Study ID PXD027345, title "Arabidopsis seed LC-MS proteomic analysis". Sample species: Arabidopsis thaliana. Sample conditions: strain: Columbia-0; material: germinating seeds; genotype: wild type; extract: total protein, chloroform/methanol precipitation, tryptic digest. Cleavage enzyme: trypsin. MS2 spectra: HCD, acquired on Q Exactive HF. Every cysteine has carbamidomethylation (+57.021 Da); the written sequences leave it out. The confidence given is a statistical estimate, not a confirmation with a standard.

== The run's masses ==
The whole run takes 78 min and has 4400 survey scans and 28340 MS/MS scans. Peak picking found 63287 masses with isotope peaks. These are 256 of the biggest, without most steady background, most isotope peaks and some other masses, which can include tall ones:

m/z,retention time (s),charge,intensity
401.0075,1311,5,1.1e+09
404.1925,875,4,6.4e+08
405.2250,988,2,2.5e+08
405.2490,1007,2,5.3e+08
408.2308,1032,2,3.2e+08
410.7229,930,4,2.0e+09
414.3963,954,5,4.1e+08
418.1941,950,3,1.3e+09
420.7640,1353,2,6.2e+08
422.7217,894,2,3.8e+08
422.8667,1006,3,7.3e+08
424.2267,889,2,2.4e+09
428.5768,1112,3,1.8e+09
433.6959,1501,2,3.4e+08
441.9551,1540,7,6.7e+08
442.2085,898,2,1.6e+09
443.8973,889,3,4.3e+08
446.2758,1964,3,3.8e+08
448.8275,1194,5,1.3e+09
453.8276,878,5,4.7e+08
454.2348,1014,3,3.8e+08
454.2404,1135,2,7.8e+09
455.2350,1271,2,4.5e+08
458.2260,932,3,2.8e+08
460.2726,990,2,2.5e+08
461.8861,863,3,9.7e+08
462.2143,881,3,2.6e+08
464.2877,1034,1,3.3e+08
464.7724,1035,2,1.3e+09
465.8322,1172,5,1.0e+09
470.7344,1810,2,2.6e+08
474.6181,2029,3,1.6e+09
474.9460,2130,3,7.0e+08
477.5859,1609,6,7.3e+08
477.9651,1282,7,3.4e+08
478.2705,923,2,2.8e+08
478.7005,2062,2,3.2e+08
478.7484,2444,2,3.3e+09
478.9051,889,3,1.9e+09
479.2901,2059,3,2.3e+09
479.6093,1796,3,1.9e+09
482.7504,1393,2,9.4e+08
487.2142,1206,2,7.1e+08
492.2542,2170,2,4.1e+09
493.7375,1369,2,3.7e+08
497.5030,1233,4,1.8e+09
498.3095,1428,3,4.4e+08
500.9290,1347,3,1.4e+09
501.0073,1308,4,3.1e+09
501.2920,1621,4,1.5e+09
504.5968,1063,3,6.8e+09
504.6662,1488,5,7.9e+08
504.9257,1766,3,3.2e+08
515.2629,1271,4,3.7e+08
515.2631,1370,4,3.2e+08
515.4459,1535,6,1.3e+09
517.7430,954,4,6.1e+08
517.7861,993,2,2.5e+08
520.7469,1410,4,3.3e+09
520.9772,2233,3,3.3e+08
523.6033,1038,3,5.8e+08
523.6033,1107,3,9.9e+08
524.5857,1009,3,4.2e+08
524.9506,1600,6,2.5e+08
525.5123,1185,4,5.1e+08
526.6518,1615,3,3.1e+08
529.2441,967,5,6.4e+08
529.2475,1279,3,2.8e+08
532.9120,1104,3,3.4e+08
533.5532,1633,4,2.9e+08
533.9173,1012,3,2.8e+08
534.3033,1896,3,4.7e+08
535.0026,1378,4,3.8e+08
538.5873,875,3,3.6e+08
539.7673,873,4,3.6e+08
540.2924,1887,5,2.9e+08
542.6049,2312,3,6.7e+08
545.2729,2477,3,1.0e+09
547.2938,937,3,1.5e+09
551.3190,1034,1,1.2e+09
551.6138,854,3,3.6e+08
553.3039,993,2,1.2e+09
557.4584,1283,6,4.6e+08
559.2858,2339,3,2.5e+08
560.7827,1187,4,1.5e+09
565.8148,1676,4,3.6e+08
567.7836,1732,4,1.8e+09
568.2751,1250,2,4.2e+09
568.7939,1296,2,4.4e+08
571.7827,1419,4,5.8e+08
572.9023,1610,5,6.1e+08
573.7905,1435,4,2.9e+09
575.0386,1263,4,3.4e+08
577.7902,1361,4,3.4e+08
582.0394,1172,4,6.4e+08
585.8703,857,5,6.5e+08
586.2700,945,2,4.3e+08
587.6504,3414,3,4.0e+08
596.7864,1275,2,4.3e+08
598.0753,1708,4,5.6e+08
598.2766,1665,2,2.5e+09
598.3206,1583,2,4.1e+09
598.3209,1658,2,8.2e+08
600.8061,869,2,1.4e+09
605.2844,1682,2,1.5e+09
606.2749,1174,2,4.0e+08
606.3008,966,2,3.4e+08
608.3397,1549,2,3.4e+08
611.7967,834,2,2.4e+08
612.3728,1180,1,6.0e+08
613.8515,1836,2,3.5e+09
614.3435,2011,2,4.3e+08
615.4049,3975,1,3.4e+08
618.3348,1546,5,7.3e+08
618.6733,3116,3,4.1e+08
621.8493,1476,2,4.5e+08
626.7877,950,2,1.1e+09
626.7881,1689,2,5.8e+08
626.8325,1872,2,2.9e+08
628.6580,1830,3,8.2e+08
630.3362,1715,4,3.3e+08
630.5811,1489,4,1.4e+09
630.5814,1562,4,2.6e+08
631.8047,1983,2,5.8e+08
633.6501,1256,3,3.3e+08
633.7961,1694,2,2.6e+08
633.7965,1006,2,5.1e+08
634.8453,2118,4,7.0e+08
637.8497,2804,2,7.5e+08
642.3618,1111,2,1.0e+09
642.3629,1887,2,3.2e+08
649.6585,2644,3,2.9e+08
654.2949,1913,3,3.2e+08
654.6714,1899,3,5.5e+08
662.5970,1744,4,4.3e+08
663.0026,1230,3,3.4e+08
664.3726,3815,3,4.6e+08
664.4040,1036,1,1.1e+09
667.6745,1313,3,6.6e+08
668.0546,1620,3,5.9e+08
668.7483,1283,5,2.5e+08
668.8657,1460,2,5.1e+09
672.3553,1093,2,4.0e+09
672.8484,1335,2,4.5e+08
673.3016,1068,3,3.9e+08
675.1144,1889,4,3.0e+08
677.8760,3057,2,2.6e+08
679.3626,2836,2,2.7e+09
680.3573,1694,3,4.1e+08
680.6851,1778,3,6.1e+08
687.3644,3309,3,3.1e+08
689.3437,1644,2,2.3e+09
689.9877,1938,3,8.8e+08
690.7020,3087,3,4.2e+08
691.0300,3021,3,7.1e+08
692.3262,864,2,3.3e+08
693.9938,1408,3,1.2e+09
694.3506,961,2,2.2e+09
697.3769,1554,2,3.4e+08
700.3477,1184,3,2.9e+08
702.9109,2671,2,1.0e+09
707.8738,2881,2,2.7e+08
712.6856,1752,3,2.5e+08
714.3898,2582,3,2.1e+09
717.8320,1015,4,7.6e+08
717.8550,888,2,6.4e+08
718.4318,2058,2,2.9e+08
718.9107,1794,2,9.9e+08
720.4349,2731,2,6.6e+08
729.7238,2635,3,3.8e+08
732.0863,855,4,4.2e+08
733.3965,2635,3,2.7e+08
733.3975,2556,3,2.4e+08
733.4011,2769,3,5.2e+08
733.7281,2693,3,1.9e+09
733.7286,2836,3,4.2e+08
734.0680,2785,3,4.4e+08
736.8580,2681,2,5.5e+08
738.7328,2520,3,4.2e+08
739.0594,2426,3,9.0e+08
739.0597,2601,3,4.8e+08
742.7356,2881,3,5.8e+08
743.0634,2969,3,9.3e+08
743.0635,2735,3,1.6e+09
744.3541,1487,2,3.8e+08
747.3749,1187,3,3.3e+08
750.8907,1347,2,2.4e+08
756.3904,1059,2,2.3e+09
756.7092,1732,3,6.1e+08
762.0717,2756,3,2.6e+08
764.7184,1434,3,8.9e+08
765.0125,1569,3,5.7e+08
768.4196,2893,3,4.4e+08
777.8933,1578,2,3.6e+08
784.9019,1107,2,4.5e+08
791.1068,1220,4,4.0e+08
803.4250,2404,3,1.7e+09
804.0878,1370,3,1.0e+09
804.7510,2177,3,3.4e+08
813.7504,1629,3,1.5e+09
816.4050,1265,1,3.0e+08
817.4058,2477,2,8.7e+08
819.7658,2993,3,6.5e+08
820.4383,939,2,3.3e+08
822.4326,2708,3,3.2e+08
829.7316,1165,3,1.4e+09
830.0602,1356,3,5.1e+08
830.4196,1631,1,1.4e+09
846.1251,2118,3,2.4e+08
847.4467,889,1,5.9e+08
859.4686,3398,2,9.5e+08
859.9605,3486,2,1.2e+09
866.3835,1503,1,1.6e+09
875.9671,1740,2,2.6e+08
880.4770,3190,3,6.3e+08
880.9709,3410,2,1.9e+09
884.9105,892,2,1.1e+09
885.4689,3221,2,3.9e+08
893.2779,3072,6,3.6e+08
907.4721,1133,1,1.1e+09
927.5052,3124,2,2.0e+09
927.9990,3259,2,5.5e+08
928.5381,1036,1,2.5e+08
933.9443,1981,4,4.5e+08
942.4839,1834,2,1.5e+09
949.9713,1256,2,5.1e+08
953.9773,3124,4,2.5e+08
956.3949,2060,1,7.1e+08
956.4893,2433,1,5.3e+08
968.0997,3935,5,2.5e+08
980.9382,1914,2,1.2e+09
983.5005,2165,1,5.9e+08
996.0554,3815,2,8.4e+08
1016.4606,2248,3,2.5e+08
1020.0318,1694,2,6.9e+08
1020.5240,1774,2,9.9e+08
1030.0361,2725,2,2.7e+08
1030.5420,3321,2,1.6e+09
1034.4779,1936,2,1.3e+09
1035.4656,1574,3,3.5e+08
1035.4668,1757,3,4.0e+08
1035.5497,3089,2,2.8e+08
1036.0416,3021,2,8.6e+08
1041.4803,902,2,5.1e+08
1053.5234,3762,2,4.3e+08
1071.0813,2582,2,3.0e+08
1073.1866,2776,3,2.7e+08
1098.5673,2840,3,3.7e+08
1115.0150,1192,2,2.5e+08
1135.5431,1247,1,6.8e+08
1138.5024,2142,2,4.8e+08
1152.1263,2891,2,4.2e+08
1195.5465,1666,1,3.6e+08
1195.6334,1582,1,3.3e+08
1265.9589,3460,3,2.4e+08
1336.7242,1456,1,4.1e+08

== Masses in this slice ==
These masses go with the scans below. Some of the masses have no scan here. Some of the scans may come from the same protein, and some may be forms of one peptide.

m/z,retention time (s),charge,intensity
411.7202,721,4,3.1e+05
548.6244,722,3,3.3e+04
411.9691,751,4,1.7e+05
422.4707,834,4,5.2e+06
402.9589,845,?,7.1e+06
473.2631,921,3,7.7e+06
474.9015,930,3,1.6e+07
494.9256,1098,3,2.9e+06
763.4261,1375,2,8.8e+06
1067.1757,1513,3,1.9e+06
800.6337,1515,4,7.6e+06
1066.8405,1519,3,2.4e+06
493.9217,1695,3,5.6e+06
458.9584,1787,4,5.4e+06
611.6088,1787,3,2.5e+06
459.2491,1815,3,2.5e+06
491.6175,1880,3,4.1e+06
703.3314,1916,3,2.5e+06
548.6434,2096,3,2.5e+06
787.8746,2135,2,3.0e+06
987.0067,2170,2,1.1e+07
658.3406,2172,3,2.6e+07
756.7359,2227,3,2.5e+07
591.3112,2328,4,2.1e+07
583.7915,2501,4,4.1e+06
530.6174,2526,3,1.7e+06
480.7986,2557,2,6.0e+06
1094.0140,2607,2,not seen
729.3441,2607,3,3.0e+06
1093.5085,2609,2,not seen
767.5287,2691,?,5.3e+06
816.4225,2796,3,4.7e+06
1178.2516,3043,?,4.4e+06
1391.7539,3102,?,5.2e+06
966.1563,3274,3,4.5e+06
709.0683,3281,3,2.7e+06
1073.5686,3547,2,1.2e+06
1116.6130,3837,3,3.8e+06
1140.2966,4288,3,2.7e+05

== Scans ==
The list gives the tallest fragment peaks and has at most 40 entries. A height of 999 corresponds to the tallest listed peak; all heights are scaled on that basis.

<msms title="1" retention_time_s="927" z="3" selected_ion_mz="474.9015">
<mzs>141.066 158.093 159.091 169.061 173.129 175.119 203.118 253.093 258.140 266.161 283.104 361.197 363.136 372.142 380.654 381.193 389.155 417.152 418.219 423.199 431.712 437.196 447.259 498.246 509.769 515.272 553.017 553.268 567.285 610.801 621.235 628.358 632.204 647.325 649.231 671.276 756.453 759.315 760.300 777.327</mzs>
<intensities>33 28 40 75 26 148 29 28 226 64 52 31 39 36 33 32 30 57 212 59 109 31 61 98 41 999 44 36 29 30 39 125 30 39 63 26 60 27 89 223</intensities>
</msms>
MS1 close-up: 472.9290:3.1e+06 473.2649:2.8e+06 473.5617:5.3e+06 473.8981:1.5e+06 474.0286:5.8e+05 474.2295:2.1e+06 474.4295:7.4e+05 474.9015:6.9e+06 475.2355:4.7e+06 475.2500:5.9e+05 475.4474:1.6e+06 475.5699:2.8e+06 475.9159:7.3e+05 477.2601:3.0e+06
Peak annotations:
y1-17	158.093
immonium W	159.091
b2-18	169.061
y1	175.119
int. DH	253.093
y4^2+	258.140
int. HK	266.161
b3-18	283.104
y2	361.197
y3	418.219
y7^2+	447.259
y4-17	498.246
y4	515.272
y5	628.358
y11^2+	647.325
b6-18	649.231
y6	756.453
b7-18	777.327
Best candidate: EGNNDHKIPGWR [0.99]
Protein: PEBP (Phosphatidylethanolamine-binding protein) family protein (At5g01300, Q9M042)

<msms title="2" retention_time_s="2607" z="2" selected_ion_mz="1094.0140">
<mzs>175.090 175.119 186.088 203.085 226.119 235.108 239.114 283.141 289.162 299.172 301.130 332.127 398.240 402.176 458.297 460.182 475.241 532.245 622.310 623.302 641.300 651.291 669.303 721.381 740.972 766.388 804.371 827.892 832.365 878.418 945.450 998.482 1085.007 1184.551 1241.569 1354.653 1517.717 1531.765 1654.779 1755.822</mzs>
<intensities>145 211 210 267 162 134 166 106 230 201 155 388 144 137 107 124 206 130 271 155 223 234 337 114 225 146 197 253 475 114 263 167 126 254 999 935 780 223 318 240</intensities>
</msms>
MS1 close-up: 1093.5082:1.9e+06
Peak annotations:
a2	175.090
y1	175.119
b2	203.085
int. TH	239.114
y3	289.162
int. HY	301.130
b3	332.127
int. THY	402.176
y4	475.241
b5	532.245
y5	622.310
b6-18	651.291
b6	669.303
y6	721.381
a7	804.371
y14^2+	827.892
b7	832.365
y15^2+	878.418
b8	945.450
y8	998.482
y10	1184.551
y11	1241.569
y12	1354.653
y13	1517.717
y14	1654.779
y15	1755.822
Best candidate: AMEVTHYLGGENYVFWGGR with an M+1 precursor [0.99]
Protein: Xylose isomerase (XYLA, Q9FKK7)

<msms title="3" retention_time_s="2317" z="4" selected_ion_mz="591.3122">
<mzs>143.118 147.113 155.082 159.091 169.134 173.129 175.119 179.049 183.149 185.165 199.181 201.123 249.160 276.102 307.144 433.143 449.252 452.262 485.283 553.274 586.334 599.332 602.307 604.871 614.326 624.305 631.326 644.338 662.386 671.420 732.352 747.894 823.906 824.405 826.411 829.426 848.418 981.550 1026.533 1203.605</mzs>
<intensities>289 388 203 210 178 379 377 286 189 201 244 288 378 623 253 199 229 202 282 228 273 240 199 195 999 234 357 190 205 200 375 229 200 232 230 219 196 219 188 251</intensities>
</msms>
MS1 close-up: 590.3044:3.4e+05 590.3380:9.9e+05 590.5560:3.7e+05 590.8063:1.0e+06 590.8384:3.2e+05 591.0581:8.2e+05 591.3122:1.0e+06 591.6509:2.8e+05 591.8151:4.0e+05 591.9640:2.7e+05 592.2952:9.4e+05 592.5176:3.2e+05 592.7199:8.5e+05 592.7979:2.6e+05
Peak annotations:
y1	147.113
b4	485.283
a5	586.334
y10^2+	602.307
b5	614.326
y15^2+	823.906
y15^2+ M+1	824.405
y10	1203.605
Best candidate: RISQEVSGDALGEEFKGYVFK with an M+3 precursor [0.35] or RLSQEVSGDALGEEFKGYVFK with an M+3 precursor [0.35]
Mass alone cannot separate the I and L versions.
Protein: Small ribosomal subunit protein eS6z (RPS6A, O48549) (or a close relative), if the peptide is right

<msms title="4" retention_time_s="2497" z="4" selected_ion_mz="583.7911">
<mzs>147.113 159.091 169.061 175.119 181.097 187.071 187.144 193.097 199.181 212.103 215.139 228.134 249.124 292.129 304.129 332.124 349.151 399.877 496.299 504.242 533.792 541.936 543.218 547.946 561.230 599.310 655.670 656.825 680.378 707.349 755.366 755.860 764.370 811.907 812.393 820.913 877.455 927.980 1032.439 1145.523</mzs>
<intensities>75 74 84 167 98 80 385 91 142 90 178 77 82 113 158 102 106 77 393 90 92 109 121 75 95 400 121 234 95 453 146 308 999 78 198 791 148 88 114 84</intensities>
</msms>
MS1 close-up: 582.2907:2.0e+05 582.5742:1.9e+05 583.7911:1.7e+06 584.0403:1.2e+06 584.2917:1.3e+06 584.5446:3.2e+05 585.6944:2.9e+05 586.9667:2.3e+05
Peak annotations:
b2-18	169.061
y1	175.119
b2	187.071
int. TL-28	187.144
int. TL	215.139
int. LN	228.134
int. YQ	292.129
b3-18	332.124
int. GYQ	349.151
y10^3+	399.877
y4	496.299
y9^2+	533.792
b5-18	561.230
y10^2+	599.310
y11^2+	656.825
y12^2+	707.349
y13-18^2+	755.366
y13-17^2+	755.860
y13^2+	764.370
y14-18^2+	811.907
y14-17^2+	812.393
y14^2+	820.913
y15^2+	877.455
y16^2+	927.980
Best candidate: EGYQTLLNTDMGRELDHLAR [0.99]
Protein: Xylose isomerase (XYLA, Q9FKK7)

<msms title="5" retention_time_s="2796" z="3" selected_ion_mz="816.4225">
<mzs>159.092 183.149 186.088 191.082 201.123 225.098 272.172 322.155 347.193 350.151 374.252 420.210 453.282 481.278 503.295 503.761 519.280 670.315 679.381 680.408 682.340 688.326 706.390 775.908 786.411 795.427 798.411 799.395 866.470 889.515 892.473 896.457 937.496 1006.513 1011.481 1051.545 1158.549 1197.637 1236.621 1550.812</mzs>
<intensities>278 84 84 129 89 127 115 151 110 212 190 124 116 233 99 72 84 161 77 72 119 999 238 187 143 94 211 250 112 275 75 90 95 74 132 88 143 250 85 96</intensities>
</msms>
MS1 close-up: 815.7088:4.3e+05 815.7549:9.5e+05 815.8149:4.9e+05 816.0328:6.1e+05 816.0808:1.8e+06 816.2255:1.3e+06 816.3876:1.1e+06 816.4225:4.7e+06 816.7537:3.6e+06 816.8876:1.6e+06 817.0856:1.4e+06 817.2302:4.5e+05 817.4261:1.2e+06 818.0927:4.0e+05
Peak annotations:
immonium W	159.092
y2	272.172
a2	322.155
b2	350.151
y14^2+	775.908
y10	1197.637
y14	1550.812
Best candidate: YWVSFLTPAGQPSQSIYHIPR [0.60]
Protein: Beta-galactosidase 6 (BGAL6, Q9FFN4), if the peptide is right
Likely interfering peptide: LSGSEFDSFMAIAEK, 2+, precursor 816.39. Ions: b2 201.123, y3 347.193, y8 896.457, y9 1011.481, y10 1158.549

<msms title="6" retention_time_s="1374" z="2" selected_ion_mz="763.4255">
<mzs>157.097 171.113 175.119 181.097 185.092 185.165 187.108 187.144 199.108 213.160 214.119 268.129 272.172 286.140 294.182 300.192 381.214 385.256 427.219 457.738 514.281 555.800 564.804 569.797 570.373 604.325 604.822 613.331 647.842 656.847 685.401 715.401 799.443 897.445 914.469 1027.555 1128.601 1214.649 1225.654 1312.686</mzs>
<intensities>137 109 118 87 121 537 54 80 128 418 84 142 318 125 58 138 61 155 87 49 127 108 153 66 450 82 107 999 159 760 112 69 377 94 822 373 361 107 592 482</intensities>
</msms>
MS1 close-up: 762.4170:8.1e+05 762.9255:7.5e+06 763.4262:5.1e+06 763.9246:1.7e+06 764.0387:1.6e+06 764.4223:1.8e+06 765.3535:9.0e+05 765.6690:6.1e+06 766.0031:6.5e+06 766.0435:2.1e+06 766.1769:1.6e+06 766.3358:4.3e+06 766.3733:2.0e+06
Peak annotations:
int. SP-28	157.097
int. PT-28	171.113
y1	175.119
int. PT-18	181.097
int. SP	185.092
a2	185.165
int. VS	187.108
int. PT	199.108
b2	213.160
int. SPT-18	268.129
y2	272.172
int. SPT	286.140
b3	300.192
y3	385.256
int. PTID	427.219
y8^2+	457.738
y9^2+	514.281
y10-18^2+	555.800
y10^2+	564.804
y5	570.373
y11-18^2+	604.325
y11-17^2+	604.822
y11^2+	613.331
y12-18^2+	647.842
y12^2+	656.847
y6	685.401
y7	799.443
y8-17	897.445
y8	914.469
y9	1027.555
y10	1128.601
y11	1225.654
y12	1312.686
Best candidate: LVSPTIDNDGKLPR with an M+1 precursor [0.99]
Protein: PEBP (Phosphatidylethanolamine-binding protein) family protein (At5g01300, Q9M042)

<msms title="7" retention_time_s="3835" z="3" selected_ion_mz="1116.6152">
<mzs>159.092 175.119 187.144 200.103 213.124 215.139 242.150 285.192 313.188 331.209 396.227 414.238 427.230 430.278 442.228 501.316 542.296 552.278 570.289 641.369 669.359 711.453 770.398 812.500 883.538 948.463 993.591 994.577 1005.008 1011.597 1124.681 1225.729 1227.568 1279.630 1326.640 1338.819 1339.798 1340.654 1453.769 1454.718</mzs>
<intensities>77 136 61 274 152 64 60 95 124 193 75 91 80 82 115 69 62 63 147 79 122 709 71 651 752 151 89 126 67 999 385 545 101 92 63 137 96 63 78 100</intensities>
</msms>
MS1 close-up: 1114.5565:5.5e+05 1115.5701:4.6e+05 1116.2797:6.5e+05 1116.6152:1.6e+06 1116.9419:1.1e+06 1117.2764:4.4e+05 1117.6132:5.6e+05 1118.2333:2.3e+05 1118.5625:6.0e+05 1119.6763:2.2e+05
Peak annotations: none
Best candidate: unknown

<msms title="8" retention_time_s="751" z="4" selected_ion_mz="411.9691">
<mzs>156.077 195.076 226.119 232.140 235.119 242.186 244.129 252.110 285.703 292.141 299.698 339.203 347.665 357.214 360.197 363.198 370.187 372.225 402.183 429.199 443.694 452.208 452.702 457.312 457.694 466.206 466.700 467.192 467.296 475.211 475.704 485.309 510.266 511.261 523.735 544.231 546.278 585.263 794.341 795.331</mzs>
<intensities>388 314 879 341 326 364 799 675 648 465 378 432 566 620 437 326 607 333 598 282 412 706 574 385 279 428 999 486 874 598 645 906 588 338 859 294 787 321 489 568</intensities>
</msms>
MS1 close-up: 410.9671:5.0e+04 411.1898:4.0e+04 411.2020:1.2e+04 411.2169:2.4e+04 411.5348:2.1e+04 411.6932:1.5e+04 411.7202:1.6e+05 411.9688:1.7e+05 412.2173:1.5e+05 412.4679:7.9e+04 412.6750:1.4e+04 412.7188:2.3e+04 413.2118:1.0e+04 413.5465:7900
Peak annotations:
y2-18	235.119
b2	242.186
int. PGH	292.141
b5^2+	299.698
b3-18	339.203
b3	357.214
int. KDK	372.225
int. PGHH	429.199
a4	457.312
y8-17^2+	466.700
b4-18	467.296
y8^2+	475.211
b4	485.309
b13^3+	510.266
y9^2+	523.735
Best candidate: IKDKLPGHHNHNHP with an M+1 precursor [0.50]
Protein: Probable dehydrin LEA (LEA, Q96261), if the peptide is right

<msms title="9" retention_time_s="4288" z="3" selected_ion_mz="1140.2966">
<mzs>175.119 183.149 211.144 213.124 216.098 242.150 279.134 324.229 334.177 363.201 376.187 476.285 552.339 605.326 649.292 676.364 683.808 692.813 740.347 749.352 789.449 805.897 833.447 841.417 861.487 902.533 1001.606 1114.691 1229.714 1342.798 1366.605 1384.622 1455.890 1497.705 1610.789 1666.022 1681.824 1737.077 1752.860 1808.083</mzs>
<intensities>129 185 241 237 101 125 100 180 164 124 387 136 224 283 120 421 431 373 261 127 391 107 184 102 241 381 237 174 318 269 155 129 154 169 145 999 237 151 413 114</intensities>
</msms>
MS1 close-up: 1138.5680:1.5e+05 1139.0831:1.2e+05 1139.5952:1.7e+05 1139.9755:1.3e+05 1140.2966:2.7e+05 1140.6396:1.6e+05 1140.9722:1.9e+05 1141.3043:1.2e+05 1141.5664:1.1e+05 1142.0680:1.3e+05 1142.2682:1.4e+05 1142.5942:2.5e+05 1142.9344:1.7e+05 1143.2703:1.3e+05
Peak annotations:
y1	175.119
int. PI-28	183.149
int. PI	211.144
b2	216.098
int. PII	324.229
y3	363.201
y4	476.285
int. PIILD	552.339
y5	605.326
b11^2+	649.292
y6	676.364
b12-18^2+	683.808
b12^2+	692.813
b13-18^2+	740.347
b13^2+	749.352
y7	789.449
b14^2+	805.897
b15^2+	841.417
y8	902.533
y9	1001.606
y10	1114.691
y11	1229.714
y12	1342.798
b12-18	1366.605
b12	1384.622
y13	1455.890
b13	1497.705
b14	1610.789
y15	1666.022
b15	1681.824
b16	1752.860
y17	1808.083
Best candidate: NTIVLHNTCEDSLLAAPIILDLVLLAELSTR with an M+1 precursor [0.99]
Protein: Inositol-3-phosphate synthase isozyme 2 (IPS2, Q38862)

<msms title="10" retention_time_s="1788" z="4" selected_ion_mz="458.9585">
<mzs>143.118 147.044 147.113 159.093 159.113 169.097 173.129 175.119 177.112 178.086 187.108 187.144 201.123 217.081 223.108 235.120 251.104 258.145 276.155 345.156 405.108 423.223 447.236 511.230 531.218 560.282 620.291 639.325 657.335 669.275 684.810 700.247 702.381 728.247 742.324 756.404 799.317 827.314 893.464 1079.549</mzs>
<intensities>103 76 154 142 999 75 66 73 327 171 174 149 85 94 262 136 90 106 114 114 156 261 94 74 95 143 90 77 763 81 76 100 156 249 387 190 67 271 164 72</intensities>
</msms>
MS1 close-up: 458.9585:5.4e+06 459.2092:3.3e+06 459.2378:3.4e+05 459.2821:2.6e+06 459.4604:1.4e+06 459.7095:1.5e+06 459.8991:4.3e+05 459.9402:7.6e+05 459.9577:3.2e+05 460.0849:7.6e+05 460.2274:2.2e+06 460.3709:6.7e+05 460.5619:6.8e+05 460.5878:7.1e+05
Peak annotations:
y1	147.113
immonium W	159.093
int. SV-28	159.113
int. SV-18	169.097
int. SV	187.108
a2	223.108
int. PH	235.120
b2	251.104
y2-18	258.145
y2	276.155
int. DEC	405.108
y3	423.223
y7^2+	447.236
int. PHFE	511.230
y4	560.282
y9^2+	620.291
y5-18	639.325
y5	657.335
y10^2+	684.810
y11^2+	742.324
y6	756.404
y7	893.464
y8	1079.549
Best candidate: YSVDECWHVPHFEK [0.99]
Protein: hypothetical protein (AT9943_LOCUS14718, A0A7G2EZS6)

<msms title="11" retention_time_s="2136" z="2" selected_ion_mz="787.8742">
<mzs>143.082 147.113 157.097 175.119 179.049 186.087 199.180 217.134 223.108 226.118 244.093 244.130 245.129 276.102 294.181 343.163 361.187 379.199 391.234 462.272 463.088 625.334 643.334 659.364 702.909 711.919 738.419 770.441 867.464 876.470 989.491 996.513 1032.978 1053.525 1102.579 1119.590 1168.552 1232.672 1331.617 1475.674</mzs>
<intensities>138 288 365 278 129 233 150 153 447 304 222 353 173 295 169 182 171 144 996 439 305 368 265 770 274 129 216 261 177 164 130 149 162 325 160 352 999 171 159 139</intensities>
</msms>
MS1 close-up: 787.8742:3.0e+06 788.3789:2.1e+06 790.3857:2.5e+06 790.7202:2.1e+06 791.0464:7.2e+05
Peak annotations:
y1	147.113
b2	157.097
int. PF-28	217.134
b3-18	226.118
b3	244.130
int. PF	245.129
y2	294.181
y3	391.234
y4	462.272
y5	625.334
y6	738.419
y7	867.464
y8	996.513
y9	1053.525
y10	1168.552
y11	1331.617
y13	1475.674
Best candidate: VGSYN[Deamidated]GEEIYAPFK [0.99]
Protein: Inositol-3-phosphate synthase isozyme 2 (IPS2, Q38862)

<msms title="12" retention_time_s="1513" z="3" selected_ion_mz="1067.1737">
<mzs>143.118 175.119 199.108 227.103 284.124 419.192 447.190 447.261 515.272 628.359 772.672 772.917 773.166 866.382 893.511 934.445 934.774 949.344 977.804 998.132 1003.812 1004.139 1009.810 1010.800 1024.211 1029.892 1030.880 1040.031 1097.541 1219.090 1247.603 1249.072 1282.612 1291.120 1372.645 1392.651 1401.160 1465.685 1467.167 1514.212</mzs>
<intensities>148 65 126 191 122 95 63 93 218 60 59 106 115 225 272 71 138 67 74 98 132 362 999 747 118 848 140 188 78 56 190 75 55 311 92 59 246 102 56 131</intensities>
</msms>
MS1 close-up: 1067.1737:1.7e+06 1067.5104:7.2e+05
Peak annotations:
a2	143.118
y1	175.119
int. PEG	284.124
int. PEGY	447.190
y7^2+	447.261
y4	515.272
y5	628.359
y7	893.511
y27^3+	1009.810
y18^2+	1040.031
y19^2+	1097.541
y21^2+	1219.090
y22^2+	1247.603
y23-17^2+	1282.612
y23^2+	1291.120
y24^2+	1372.645
y25-17^2+	1392.651
y25^2+	1401.160
y26^2+	1465.685
y27^2+	1514.212
Best candidate: GLPEGYSGNEDQTTGIREGNNDHKIPGWR with an M+2 precursor [0.90]
Protein: PEBP (Phosphatidylethanolamine-binding protein) family protein (At5g01300, Q9M042)

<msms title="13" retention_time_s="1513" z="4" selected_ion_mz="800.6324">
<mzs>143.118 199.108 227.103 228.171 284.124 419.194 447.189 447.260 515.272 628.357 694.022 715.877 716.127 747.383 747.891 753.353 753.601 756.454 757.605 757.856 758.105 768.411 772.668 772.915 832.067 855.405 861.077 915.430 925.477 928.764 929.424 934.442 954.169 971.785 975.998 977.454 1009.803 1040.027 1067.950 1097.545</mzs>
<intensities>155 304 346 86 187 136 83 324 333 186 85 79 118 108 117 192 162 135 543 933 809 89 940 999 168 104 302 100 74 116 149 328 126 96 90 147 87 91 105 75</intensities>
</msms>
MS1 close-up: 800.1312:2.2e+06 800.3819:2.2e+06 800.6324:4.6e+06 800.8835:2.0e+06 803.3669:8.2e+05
Peak annotations:
a2	143.118
int. PEG	284.124
int. PEGY	447.189
y7^2+	447.260
y4	515.272
y5	628.357
y6	756.454
y27^4+	757.605
y27^4+ M+1	757.856
y27^4+ M+2	758.105
y22^3+	832.067
y23^3+	861.077
y24^3+	915.430
y16^2+	925.477
y25^3+	934.442
y17^2+	975.998
y26^3+	977.454
y27^3+	1009.803
y18^2+	1040.027
y19^2+	1097.545
Best candidate: GLPEGYSGNEDQTTGIREGNNDHKIPGWR with an M+2 precursor [0.80] or GLPEGYSGN[Deamidated]EDQTTGIREGNNDHKIPGWR with an M+1 precursor [0.20]
The 1 Da shift has two readings: isotope or deamidation.
Protein: PEBP (Phosphatidylethanolamine-binding protein) family protein (At5g01300, Q9M042)

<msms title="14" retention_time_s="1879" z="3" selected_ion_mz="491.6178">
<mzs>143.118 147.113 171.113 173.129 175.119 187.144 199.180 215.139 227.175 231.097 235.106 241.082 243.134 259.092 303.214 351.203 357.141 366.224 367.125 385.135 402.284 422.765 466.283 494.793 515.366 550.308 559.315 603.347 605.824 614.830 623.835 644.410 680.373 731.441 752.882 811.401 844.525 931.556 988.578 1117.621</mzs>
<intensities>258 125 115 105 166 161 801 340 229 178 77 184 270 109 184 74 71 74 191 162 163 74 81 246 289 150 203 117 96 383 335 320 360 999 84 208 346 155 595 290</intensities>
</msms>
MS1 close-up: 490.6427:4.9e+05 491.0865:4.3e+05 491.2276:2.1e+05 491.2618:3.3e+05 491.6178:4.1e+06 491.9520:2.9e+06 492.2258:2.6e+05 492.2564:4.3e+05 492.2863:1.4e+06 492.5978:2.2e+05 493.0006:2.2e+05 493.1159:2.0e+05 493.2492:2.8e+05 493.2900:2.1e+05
Peak annotations:
y1	147.113
a2	199.180
int. LE-28	215.139
b2	227.175
int. EE-28	231.097
int. EE-18	241.082
int. LE	243.134
int. EE	259.092
y2	303.214
y6^2+	366.224
y3	402.284
y7^2+	422.765
y8^2+	466.283
y9^2+	494.793
y4	515.366
y10-18^2+	550.308
y10^2+	559.315
y11-18^2+	614.830
y11^2+	623.835
y5	644.410
y12^2+	680.373
y6	731.441
y7	844.525
y8	931.556
y9	988.578
y10	1117.621
Best candidate: ILEEGSLSELVRK [0.99]
Protein: Xylose isomerase (XYLA, Q9FKK7)

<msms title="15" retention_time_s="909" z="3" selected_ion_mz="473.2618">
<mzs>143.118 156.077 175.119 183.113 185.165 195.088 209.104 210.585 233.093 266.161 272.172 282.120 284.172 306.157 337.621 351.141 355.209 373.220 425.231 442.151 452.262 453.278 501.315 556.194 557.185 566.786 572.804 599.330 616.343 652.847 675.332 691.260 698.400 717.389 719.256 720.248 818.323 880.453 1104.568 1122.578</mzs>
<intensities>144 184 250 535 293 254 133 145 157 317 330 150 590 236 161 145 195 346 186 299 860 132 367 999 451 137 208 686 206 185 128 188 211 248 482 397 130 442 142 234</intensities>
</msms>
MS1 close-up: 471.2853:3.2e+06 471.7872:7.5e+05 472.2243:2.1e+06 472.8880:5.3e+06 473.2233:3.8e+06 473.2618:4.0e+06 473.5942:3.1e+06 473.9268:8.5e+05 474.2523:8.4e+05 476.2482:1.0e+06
Peak annotations:
y1	175.119
a2	185.165
y2	272.172
y11^2+	652.847
y5	675.332
Best candidate: IVRSSLSSCRPR [0.40] or ILSAKVNSSSPEGK with an M+1 precursor [0.05]

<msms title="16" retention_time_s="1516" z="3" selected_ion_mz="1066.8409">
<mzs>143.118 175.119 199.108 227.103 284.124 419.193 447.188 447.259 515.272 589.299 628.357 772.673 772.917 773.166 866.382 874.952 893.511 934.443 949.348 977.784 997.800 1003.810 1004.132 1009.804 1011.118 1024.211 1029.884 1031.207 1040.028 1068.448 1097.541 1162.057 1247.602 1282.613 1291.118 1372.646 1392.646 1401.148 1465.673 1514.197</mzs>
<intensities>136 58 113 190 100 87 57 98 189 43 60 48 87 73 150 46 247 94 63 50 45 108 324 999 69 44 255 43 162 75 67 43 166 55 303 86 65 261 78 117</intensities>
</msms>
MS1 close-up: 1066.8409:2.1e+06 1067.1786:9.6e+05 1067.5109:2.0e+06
Peak annotations:
a2	143.118
y1	175.119
int. PE-28	199.108
int. PE	227.103
int. PEG	284.124
int. PEGY	447.188
y7^2+	447.259
y4	515.272
y5	628.357
y15^2+	874.952
y7	893.511
y27^3+	1009.804
y18^2+	1040.028
y19^2+	1097.541
y20^2+	1162.057
y22^2+	1247.602
y23^2+	1291.118
y24^2+	1372.646
y25-17^2+	1392.646
y25^2+	1401.148
y26^2+	1465.673
y27^2+	1514.197
Best candidate: GLPEGYSGNEDQTTGIREGNNDHKIPGWR with an M+1 precursor [0.99]
Protein: PEBP (Phosphatidylethanolamine-binding protein) family protein (At5g01300, Q9M042)

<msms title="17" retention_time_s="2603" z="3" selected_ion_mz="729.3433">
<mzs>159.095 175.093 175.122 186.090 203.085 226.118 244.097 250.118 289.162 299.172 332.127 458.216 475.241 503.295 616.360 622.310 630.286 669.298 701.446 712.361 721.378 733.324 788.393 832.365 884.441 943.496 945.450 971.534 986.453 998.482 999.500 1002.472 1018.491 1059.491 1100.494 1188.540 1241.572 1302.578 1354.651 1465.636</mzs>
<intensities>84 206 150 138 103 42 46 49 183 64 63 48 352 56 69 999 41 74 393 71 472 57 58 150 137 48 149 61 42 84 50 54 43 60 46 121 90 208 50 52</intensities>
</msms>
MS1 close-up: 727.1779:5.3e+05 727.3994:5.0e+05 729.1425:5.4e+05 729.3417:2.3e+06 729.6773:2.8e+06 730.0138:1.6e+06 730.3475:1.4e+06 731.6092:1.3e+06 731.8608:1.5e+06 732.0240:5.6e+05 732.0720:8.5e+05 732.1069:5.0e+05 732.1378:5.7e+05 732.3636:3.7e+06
Peak annotations:
a2	175.093
b2	203.085
y3	289.162
b3	332.127
y4-17	458.216
y4	475.241
y5	622.310
b6	669.298
y6	721.378
b13^2+	733.324
b7	832.365
y7	884.441
b8	945.450
y8	998.482
b9	1002.472
b10	1059.491
b11	1188.540
y11	1241.572
b12	1302.578
y12	1354.651
b13	1465.636
Best candidate: AMEVTHYLGGENYVFWGGR [0.99]
Protein: Xylose isomerase (XYLA, Q9FKK7)

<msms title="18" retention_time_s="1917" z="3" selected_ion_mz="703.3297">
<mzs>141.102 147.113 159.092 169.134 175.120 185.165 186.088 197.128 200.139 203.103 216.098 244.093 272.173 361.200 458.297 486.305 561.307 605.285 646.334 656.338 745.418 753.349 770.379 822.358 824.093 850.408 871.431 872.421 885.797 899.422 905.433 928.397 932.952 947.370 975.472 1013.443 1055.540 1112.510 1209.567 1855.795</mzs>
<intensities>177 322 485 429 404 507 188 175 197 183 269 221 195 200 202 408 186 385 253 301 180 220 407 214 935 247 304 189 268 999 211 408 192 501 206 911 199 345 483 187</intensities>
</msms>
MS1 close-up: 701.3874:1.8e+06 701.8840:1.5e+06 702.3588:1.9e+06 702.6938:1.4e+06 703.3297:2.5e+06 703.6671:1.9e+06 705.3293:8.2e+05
Peak annotations:
y1	147.113
b2	203.103
y8-18	872.421
Best candidate: TTFDGPNGDGPVGLHMSSMGK with an M+3 precursor [0.30]
Protein: Beta-galactosidase 6 (BGAL6, Q9FFN4), if the peptide is right

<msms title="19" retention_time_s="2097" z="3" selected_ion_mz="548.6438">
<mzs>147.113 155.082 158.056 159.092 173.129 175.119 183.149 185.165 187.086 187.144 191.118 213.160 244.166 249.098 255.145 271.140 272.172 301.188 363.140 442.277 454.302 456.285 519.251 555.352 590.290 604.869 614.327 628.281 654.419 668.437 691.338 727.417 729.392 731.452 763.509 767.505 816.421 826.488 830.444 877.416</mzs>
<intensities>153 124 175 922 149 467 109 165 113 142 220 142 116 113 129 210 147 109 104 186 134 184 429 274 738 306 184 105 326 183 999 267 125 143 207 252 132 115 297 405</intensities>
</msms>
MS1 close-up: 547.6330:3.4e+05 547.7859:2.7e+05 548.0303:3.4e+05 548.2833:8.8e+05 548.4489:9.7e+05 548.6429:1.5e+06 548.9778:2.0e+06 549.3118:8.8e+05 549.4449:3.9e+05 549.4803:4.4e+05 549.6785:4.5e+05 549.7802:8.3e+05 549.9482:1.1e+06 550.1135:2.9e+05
Peak annotations:
immonium W	159.092
y1	175.119
int. LV-28	185.165
int. LV	213.160
b4	456.285
y4	519.251
b5	555.352
y5	590.290
b6	654.419
y6	691.338
b7	767.505
y7	877.416
Best candidate: VDKLVVLWTANTER [0.99]
Protein: Inositol-3-phosphate synthase isozyme 2 (IPS2, Q38862)

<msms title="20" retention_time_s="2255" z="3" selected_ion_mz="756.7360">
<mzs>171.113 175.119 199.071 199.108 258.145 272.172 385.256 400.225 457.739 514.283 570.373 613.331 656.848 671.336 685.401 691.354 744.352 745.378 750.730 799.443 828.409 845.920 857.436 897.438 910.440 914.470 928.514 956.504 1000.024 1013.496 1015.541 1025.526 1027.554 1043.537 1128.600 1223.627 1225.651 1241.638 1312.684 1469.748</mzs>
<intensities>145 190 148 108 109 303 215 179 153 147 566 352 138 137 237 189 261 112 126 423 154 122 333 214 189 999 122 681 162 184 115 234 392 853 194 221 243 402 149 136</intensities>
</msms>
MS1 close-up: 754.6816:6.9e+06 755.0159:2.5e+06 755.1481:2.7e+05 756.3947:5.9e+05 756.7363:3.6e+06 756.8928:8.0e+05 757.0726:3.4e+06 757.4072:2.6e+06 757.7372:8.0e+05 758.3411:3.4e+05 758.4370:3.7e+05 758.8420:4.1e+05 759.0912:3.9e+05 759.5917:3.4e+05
Peak annotations:
int. PT-28	171.113
y1	175.119
b2-18	199.071
int. PT	199.108
y2	272.172
y3	385.256
y7^2+	400.225
y8^2+	457.739
y9^2+	514.283
y5	570.373
y11^2+	613.331
y12^2+	656.848
y6	685.401
b6	744.352
precursor-18^3+	750.730
y7	799.443
b7	857.436
y8-17	897.438
y8	914.470
a8	928.514
b8	956.504
a9	1015.541
b9-18	1025.526
y9	1027.554
b9	1043.537
y10	1128.600
b11-18	1223.627
y11	1225.651
b11	1241.638
y12	1312.684
b13	1469.748
Best candidate: [Acetyl]-SSEELRLVSPTIDNDGKLPR [0.99]
Protein: PEBP (Phosphatidylethanolamine-binding protein) family protein (At5g01300, Q9M042)

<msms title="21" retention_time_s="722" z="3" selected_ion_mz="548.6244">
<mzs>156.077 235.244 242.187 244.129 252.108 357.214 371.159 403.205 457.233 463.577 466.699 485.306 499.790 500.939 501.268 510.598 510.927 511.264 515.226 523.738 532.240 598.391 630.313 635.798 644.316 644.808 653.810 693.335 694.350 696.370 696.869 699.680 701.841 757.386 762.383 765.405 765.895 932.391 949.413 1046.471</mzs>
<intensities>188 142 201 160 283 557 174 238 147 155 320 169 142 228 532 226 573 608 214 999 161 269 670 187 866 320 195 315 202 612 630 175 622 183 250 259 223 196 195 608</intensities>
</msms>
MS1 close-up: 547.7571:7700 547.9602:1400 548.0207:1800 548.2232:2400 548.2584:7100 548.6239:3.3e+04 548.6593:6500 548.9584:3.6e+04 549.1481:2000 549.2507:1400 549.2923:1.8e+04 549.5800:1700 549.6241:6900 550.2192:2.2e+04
Peak annotations:
b2	242.187
int. KD	244.129
int. HN	252.108
b3	357.214
y8-17^2+	466.699
b4	485.306
y13^3+	510.927
y13^3+ M+1	511.264
y9-17^2+	515.226
y9^2+	523.738
b5	598.391
y12-17^2+	693.335
b12^2+	696.370
b12^2+ M+1	696.869
y12^2+	701.841
y13-17^2+	757.386
y13^2+	765.895
y8-17	932.391
y8	949.413
y9	1046.471
Best candidate: IKDKLPGHHNHNHP [0.99]
Protein: Probable dehydrin LEA (LEA, Q96261)

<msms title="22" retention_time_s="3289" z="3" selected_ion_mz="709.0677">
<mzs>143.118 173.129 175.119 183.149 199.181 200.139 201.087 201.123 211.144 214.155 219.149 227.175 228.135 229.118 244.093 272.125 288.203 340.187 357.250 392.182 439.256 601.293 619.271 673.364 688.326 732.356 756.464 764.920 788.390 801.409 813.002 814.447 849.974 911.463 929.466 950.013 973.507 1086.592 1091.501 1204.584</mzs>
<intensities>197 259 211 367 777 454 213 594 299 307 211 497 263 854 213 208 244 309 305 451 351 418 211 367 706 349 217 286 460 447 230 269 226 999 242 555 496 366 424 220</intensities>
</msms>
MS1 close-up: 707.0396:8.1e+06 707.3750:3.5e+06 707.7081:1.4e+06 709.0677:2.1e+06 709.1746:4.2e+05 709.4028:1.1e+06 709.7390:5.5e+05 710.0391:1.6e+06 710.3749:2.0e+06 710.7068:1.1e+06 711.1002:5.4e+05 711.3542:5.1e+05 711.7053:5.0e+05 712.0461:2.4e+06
Peak annotations:
b3	244.093
y3	357.250
y13^2+	756.464
y14^2+	813.002
Best candidate: AGDEQLNLFRFPPLVAPIK [0.60]
Protein: Glycine--tRNA ligase, mitochondrial 1 (At1g29880, O23627), if the peptide is right

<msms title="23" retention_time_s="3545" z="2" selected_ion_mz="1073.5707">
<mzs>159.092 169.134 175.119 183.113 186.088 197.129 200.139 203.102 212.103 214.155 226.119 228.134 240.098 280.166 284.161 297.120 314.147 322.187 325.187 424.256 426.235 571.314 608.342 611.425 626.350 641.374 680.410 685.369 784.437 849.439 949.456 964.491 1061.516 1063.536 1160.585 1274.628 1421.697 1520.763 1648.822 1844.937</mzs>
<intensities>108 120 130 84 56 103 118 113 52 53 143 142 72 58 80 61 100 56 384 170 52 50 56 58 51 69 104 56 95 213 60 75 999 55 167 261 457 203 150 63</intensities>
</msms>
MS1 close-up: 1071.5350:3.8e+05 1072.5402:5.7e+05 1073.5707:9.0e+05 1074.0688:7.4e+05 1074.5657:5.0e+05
Peak annotations:
immonium W	159.092
int. PV-28	169.134
y1	175.119
b2-18	183.113
int. PV	197.129
int. VQ-28	200.139
int. TT	203.102
int. VQ	228.134
b3-18	284.161
y2	322.187
int. PVQ	325.187
int. PVQV	424.256
int. TPVQ	426.235
b6-18	608.342
b6	626.350
int. PVQVFN	685.369
y6	849.439
y16-18^2+	964.491
y8	1061.516
y9	1160.585
y10	1274.628
y11	1421.697
y12	1520.763
y13	1648.822
y15	1844.937
Best candidate: VTTPVQVFNVPDNWNLFR [0.90]
Protein: Beta-galactosidase 6 (BGAL6, Q9FFN4)

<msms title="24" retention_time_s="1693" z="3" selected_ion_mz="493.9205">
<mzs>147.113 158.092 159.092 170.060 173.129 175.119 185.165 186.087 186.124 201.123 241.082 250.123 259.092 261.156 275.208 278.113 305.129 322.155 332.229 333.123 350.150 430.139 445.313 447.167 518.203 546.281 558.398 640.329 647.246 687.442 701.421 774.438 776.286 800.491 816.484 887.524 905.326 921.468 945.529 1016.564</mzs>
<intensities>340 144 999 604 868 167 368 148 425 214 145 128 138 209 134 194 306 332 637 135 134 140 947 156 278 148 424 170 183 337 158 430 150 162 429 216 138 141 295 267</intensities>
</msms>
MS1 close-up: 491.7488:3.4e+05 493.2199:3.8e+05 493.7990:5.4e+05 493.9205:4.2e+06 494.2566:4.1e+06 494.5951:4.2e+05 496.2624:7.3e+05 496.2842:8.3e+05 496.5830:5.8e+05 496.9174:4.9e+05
Peak annotations:
y1	147.113
int. NA-28	158.092
immonium W	159.092
int. NA	186.087
int. GK	186.124
int. EE-18	241.082
int. EE	259.092
y2	275.208
int. YN	278.113
a2	322.155
y3	332.229
b2	350.150
y4	445.313
b3-17	447.167
b4-17	518.203
y5	558.398
b5-17	647.246
y6	687.442
b6-17	776.286
y7	816.484
b7-17	905.326
y8	945.529
y9	1016.564
Best candidate: WYNAEEEILGKK [0.99]
Protein: Xylose isomerase (XYLA, Q9FKK7)

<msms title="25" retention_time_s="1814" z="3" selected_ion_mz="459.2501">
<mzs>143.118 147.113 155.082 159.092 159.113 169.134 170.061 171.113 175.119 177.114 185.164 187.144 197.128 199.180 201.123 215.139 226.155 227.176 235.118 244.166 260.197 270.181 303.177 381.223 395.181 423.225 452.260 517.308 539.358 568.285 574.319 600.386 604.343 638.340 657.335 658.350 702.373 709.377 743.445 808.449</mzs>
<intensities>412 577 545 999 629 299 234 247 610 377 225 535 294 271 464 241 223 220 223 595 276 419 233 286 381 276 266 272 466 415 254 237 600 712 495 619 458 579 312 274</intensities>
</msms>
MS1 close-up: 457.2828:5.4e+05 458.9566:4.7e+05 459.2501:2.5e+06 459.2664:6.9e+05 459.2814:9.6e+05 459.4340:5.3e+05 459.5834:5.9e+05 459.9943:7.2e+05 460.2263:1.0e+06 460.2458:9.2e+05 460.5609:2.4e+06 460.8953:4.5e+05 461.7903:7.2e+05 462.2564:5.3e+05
Peak annotations:
y1	147.113
b2	155.082
immonium W	159.092
a3	226.155
y2	244.166
y3	381.223
int. WAH	395.181
y4	452.260
b5	568.285
y5	638.340
y6	709.377
y7	808.449
Best candidate: GPVWQVAWAHPK [0.99]
Protein: Protein transport protein SEC13 homolog A (SEC13A, Q9SRI1)

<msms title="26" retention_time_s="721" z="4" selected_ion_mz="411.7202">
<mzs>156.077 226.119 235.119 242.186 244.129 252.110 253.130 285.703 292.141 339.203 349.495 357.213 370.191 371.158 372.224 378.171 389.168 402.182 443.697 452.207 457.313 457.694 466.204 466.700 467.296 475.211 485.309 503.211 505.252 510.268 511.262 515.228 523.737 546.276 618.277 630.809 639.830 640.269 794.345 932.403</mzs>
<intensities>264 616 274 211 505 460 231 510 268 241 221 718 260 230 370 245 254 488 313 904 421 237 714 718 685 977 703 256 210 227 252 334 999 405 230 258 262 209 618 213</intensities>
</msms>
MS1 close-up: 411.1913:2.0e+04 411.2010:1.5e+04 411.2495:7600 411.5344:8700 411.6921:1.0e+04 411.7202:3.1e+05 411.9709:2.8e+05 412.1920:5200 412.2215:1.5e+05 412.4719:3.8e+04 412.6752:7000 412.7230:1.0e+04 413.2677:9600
Same neutral mass as scan 21, at another charge and at about the same time. The peaks in common include scan 21's b2, b3, b4 and y9^2+.
Peak annotations:
y2-18	235.119
b2	242.186
int. KD	244.129
int. HN	252.110
y2	253.130
int. PGH	292.141
b3-18	339.203
y9^3+	349.495
b3	357.213
int. KDK	372.224
y6^2+	378.171
int. HHN	389.168
a4	457.313
y8-17^2+	466.700
b4-18	467.296
y8^2+	475.211
b4	485.309
int. HNHN	503.211
b13^3+	510.268
y9-17^2+	515.228
y9^2+	523.737
y5	618.277
Best candidate: IKDKLPGHHNHNHP [0.99]
Protein: Probable dehydrin LEA (LEA, Q96261)

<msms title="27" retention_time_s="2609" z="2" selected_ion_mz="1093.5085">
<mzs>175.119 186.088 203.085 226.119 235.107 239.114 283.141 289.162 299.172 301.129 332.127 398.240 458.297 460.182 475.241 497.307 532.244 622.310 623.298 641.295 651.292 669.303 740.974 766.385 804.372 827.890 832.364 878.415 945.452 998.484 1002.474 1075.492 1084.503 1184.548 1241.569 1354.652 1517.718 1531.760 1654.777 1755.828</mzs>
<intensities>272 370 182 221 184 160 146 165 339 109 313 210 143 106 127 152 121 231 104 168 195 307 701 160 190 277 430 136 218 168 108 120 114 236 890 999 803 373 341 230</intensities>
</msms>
Same neutral mass as scan 17, in a different charge state and at about the same time. Shared peaks include scan 17's b8, b9, y3, y4, y5, y8, y11 and y12.
Peak annotations:
y1	175.119
b2	203.085
int. TH	239.114
y3	289.162
int. HY	301.129
b3	332.127
y4	475.241
b5	532.244
y5	622.310
b6-18	651.292
b6	669.303
a7	804.372
y14^2+	827.890
b7	832.364
y15^2+	878.415
b8	945.452
y8	998.484
b9	1002.474
precursor-18^2+	1084.503
y10	1184.548
y11	1241.569
y12	1354.652
y13	1517.718
y14	1654.777
y15	1755.828
Best candidate: AMEVTHYLGGENYVFWGGR [0.99]
Protein: Xylose isomerase (XYLA, Q9FKK7)

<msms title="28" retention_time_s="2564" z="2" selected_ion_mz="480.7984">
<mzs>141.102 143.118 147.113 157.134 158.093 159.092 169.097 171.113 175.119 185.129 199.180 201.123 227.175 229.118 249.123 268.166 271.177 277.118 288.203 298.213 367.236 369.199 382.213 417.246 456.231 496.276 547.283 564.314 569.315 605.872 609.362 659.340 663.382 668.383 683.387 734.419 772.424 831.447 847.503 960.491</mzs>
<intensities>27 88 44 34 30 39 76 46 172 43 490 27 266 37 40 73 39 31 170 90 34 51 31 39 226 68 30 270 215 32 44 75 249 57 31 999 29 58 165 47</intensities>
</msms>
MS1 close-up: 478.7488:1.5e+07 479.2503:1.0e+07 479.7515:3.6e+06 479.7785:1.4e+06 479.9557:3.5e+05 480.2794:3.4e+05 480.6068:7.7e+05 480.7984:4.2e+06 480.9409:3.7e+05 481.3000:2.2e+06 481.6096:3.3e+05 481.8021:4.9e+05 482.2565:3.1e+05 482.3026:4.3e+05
Peak annotations:
int. AV-28	143.118
int. LA-28	157.134
y1-17	158.093
int. AV	171.113
y1	175.119
int. LA	185.129
a2	199.180
b2	227.175
int. FE-28	249.123
y2-17	271.177
int. FE	277.118
y2	288.203
b3	298.213
y3	417.246
y4-17	547.283
y4	564.314
y5	663.382
y6	734.419
y7	847.503
Best candidate: LLAVFELR [0.99]
Protein: hypothetical protein (AT9943_LOCUS14718, A0A7G2EZS6)

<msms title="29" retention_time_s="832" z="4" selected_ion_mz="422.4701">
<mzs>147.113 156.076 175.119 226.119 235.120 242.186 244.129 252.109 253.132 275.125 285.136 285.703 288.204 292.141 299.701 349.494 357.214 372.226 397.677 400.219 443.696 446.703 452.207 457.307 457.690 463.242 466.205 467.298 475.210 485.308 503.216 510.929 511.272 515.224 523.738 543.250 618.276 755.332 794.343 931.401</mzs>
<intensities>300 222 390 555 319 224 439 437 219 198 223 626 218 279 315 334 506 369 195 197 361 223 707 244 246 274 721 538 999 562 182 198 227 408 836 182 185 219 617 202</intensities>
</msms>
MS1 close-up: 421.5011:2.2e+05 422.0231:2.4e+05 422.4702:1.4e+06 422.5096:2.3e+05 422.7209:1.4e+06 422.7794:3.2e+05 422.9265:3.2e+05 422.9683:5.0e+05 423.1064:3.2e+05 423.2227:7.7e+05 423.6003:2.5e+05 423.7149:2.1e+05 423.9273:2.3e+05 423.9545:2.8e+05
Peak annotations: none
Best candidate: unknown

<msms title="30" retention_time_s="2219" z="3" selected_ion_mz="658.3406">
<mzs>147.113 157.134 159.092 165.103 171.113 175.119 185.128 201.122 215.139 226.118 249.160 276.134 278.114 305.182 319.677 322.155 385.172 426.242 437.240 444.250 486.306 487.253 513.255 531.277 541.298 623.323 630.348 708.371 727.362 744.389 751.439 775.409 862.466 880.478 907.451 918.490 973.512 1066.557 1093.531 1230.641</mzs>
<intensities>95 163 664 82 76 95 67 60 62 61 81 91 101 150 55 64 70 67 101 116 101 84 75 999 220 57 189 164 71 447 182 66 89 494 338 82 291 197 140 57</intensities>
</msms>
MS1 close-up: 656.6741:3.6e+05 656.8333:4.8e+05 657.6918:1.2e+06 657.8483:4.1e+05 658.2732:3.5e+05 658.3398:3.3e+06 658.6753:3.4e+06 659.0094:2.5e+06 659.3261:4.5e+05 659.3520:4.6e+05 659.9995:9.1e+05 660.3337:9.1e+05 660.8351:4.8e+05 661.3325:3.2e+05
Peak annotations:
y1	147.113
immonium W	159.092
int. IS	201.122
b2-18	226.118
int. YN	278.114
y3	305.182
b6^2+	319.677
int. PEGT	385.172
int. PPLE	437.240
b4	444.250
y5	531.277
b5	541.298
int. PPLEW	623.323
y6	630.348
y7-17	727.362
y7	744.389
b7	751.439
b8-18	862.466
b8	880.478
y8	907.451
b9	1066.557
y9	1093.531
Best candidate: KDISPPLEWYNVPEGTK [0.99]
Protein: PEBP (Phosphatidylethanolamine-binding protein) family protein (At5g01300, Q9M042)

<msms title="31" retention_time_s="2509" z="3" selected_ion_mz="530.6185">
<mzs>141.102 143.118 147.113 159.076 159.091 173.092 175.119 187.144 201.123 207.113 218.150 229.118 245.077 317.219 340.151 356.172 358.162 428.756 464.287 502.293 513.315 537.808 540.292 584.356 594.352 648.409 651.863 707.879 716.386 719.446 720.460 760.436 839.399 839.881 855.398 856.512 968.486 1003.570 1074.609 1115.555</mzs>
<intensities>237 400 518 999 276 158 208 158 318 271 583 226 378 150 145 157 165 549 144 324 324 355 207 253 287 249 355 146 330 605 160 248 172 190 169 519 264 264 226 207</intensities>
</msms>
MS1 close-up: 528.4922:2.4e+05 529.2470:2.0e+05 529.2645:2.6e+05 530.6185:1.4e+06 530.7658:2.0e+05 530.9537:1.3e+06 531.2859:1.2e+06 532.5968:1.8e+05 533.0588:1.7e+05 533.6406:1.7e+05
Peak annotations:
y1	147.113
b2	159.076
y2-17	201.123
y2	218.150
int. DI	229.118
int. ED	245.077
y3	317.219
int. EDI-18	340.151
int. AFH	356.172
int. EDI	358.162
y8^2+	428.756
y4	464.287
y9^2+	502.293
y10^2+	537.808
y11^2+	594.352
y6	648.409
y12^2+	651.863
y13-17^2+	707.879
y13^2+	716.386
y7	719.446
y8	856.512
y9	1003.570
y10	1074.609
Best candidate: SAEDIAFHAALFVAK [0.99]
Protein: Beta-galactosidase 6 (BGAL6, Q9FFN4)

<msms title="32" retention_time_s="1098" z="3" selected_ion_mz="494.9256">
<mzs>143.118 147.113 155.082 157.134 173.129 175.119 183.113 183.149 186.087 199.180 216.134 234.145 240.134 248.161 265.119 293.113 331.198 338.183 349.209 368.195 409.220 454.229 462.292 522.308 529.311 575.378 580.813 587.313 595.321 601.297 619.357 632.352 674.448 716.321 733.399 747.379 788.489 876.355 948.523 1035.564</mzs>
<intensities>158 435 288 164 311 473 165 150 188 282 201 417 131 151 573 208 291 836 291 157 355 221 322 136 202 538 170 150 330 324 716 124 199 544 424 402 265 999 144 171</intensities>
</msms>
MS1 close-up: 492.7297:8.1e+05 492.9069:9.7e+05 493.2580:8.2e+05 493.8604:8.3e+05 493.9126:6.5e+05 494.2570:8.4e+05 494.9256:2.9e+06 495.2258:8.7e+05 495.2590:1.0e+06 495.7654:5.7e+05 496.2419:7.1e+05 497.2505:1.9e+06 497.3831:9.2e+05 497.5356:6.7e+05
Peak annotations:
y1	175.119
a2	265.119
b2	293.113
y2	338.183
y3	409.220
y4	522.308
y11^2+	595.321
y5	619.357
y6	733.399
y8	948.523
y9	1035.564
Best candidate: YEGPSSKNPLAYR with an M+1 precursor [0.90]
Protein: Xylose isomerase (XYLA, Q9FKK7)

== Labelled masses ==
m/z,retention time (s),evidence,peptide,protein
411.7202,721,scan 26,IKDKLPGHHNHNHP,LEA
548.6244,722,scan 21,IKDKLPGHHNHNHP,LEA
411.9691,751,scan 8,IKDKLPGHHNHNHP with an M+1 precursor (uncertain),"LEA, if the peptide is right"
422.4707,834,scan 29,not assigned,-
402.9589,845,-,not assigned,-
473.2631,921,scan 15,IVRSSLSSCRPR (only a guess),-
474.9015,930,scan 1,EGNNDHKIPGWR,PEBP (Phosphatidylethanolamine-binding protein) family protein (Q9M042)
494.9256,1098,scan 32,YEGPSSKNPLAYR with an M+1 precursor,XYLA
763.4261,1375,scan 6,LVSPTIDNDGKLPR with an M+1 precursor,PEBP (Phosphatidylethanolamine-binding protein) family protein (Q9M042)
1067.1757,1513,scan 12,GLPEGYSGNEDQTTGIREGNNDHKIPGWR with an M+2 precursor,PEBP (Phosphatidylethanolamine-binding protein) family protein (Q9M042)
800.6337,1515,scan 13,GLPEGYSGNEDQTTGIREGNNDHKIPGWR with an M+2 precursor (uncertain),PEBP (Phosphatidylethanolamine-binding protein) family protein (Q9M042)
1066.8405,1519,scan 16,GLPEGYSGNEDQTTGIREGNNDHKIPGWR with an M+1 precursor,PEBP (Phosphatidylethanolamine-binding protein) family protein (Q9M042)
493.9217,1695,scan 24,WYNAEEEILGKK,XYLA
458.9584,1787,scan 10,YSVDECWHVPHFEK,hypothetical protein (A0A7G2EZS6)
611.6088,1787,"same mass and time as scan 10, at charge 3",YSVDECWHVPHFEK,hypothetical protein (A0A7G2EZS6)
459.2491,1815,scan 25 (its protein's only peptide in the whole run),GPVWQVAWAHPK,SEC13A (rests on one peptide)
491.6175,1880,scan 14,ILEEGSLSELVRK,XYLA
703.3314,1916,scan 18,TTFDGPNGDGPVGLHMSSMGK with an M+3 precursor (only a guess),"BGAL6, if the peptide is right"
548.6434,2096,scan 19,VDKLVVLWTANTER,IPS2
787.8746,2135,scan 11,VGSYN[Deamidated]GEEIYAPFK,IPS2
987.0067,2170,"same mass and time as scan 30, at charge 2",KDISPPLEWYNVPEGTK,PEBP (Phosphatidylethanolamine-binding protein) family protein (Q9M042)
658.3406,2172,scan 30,KDISPPLEWYNVPEGTK,PEBP (Phosphatidylethanolamine-binding protein) family protein (Q9M042)
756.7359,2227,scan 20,[Acetyl]-SSEELRLVSPTIDNDGKLPR,PEBP (Phosphatidylethanolamine-binding protein) family protein (Q9M042)
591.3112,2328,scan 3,RISQEVSGDALGEEFKGYVFK with an M+3 precursor (only a guess),"RPS6A (or a close relative), if the peptide is right"
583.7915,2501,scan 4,EGYQTLLNTDMGRELDHLAR,XYLA
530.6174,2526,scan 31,SAEDIAFHAALFVAK,BGAL6
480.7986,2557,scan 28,LLAVFELR,hypothetical protein (A0A7G2EZS6)
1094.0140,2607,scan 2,AMEVTHYLGGENYVFWGGR with an M+1 precursor,XYLA
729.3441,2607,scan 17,AMEVTHYLGGENYVFWGGR,XYLA
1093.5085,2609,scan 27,AMEVTHYLGGENYVFWGGR,XYLA
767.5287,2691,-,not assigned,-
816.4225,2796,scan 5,YWVSFLTPAGQPSQSIYHIPR (uncertain),"BGAL6, if the peptide is right"
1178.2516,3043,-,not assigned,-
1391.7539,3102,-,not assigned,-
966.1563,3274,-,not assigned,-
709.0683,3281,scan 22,AGDEQLNLFRFPPLVAPIK (uncertain),"At1g29880, if the peptide is right"
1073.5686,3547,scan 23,VTTPVQVFNVPDNWNLFR,BGAL6
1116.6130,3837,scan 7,not assigned,-
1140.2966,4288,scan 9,NTIVLHNTCEDSLLAAPIILDLVLLAELSTR with an M+1 precursor,IPS2

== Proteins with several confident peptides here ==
- Scans 1, 6, 12, 13, 16, 20 and 30: 5 peptides of PEBP (Phosphatidylethanolamine-binding protein) family protein (At5g01300, Q9M042). These scans cover residues 2-21, 32-48 and 83-111 of its 162 residues.
- Scans 2, 4, 14, 17, 24, 27 and 32: 5 peptides of Xylose isomerase (XYLA, Q9FKK7). These scans cover residues 54-78, 214-252 and 414-426 of its 477 residues.
- Scans 9, 11 and 19: 3 peptides of Inositol-3-phosphate synthase isozyme 2 (IPS2, Q38862). These scans cover residues 113-126, 222-235 and 412-442 of its 510 residues.
- Scans 10 and 28: 2 peptides of hypothetical protein (AT9943_LOCUS14718, A0A7G2EZS6). These scans cover residues 422-435 and 777-784 of its 898 residues.
- Scans 23 and 31: 2 peptides of Beta-galactosidase 6 (BGAL6, Q9FFN4). These scans cover residues 276-290 and 430-447 of its 718 residues. Scans 5 and 18 may belong here too.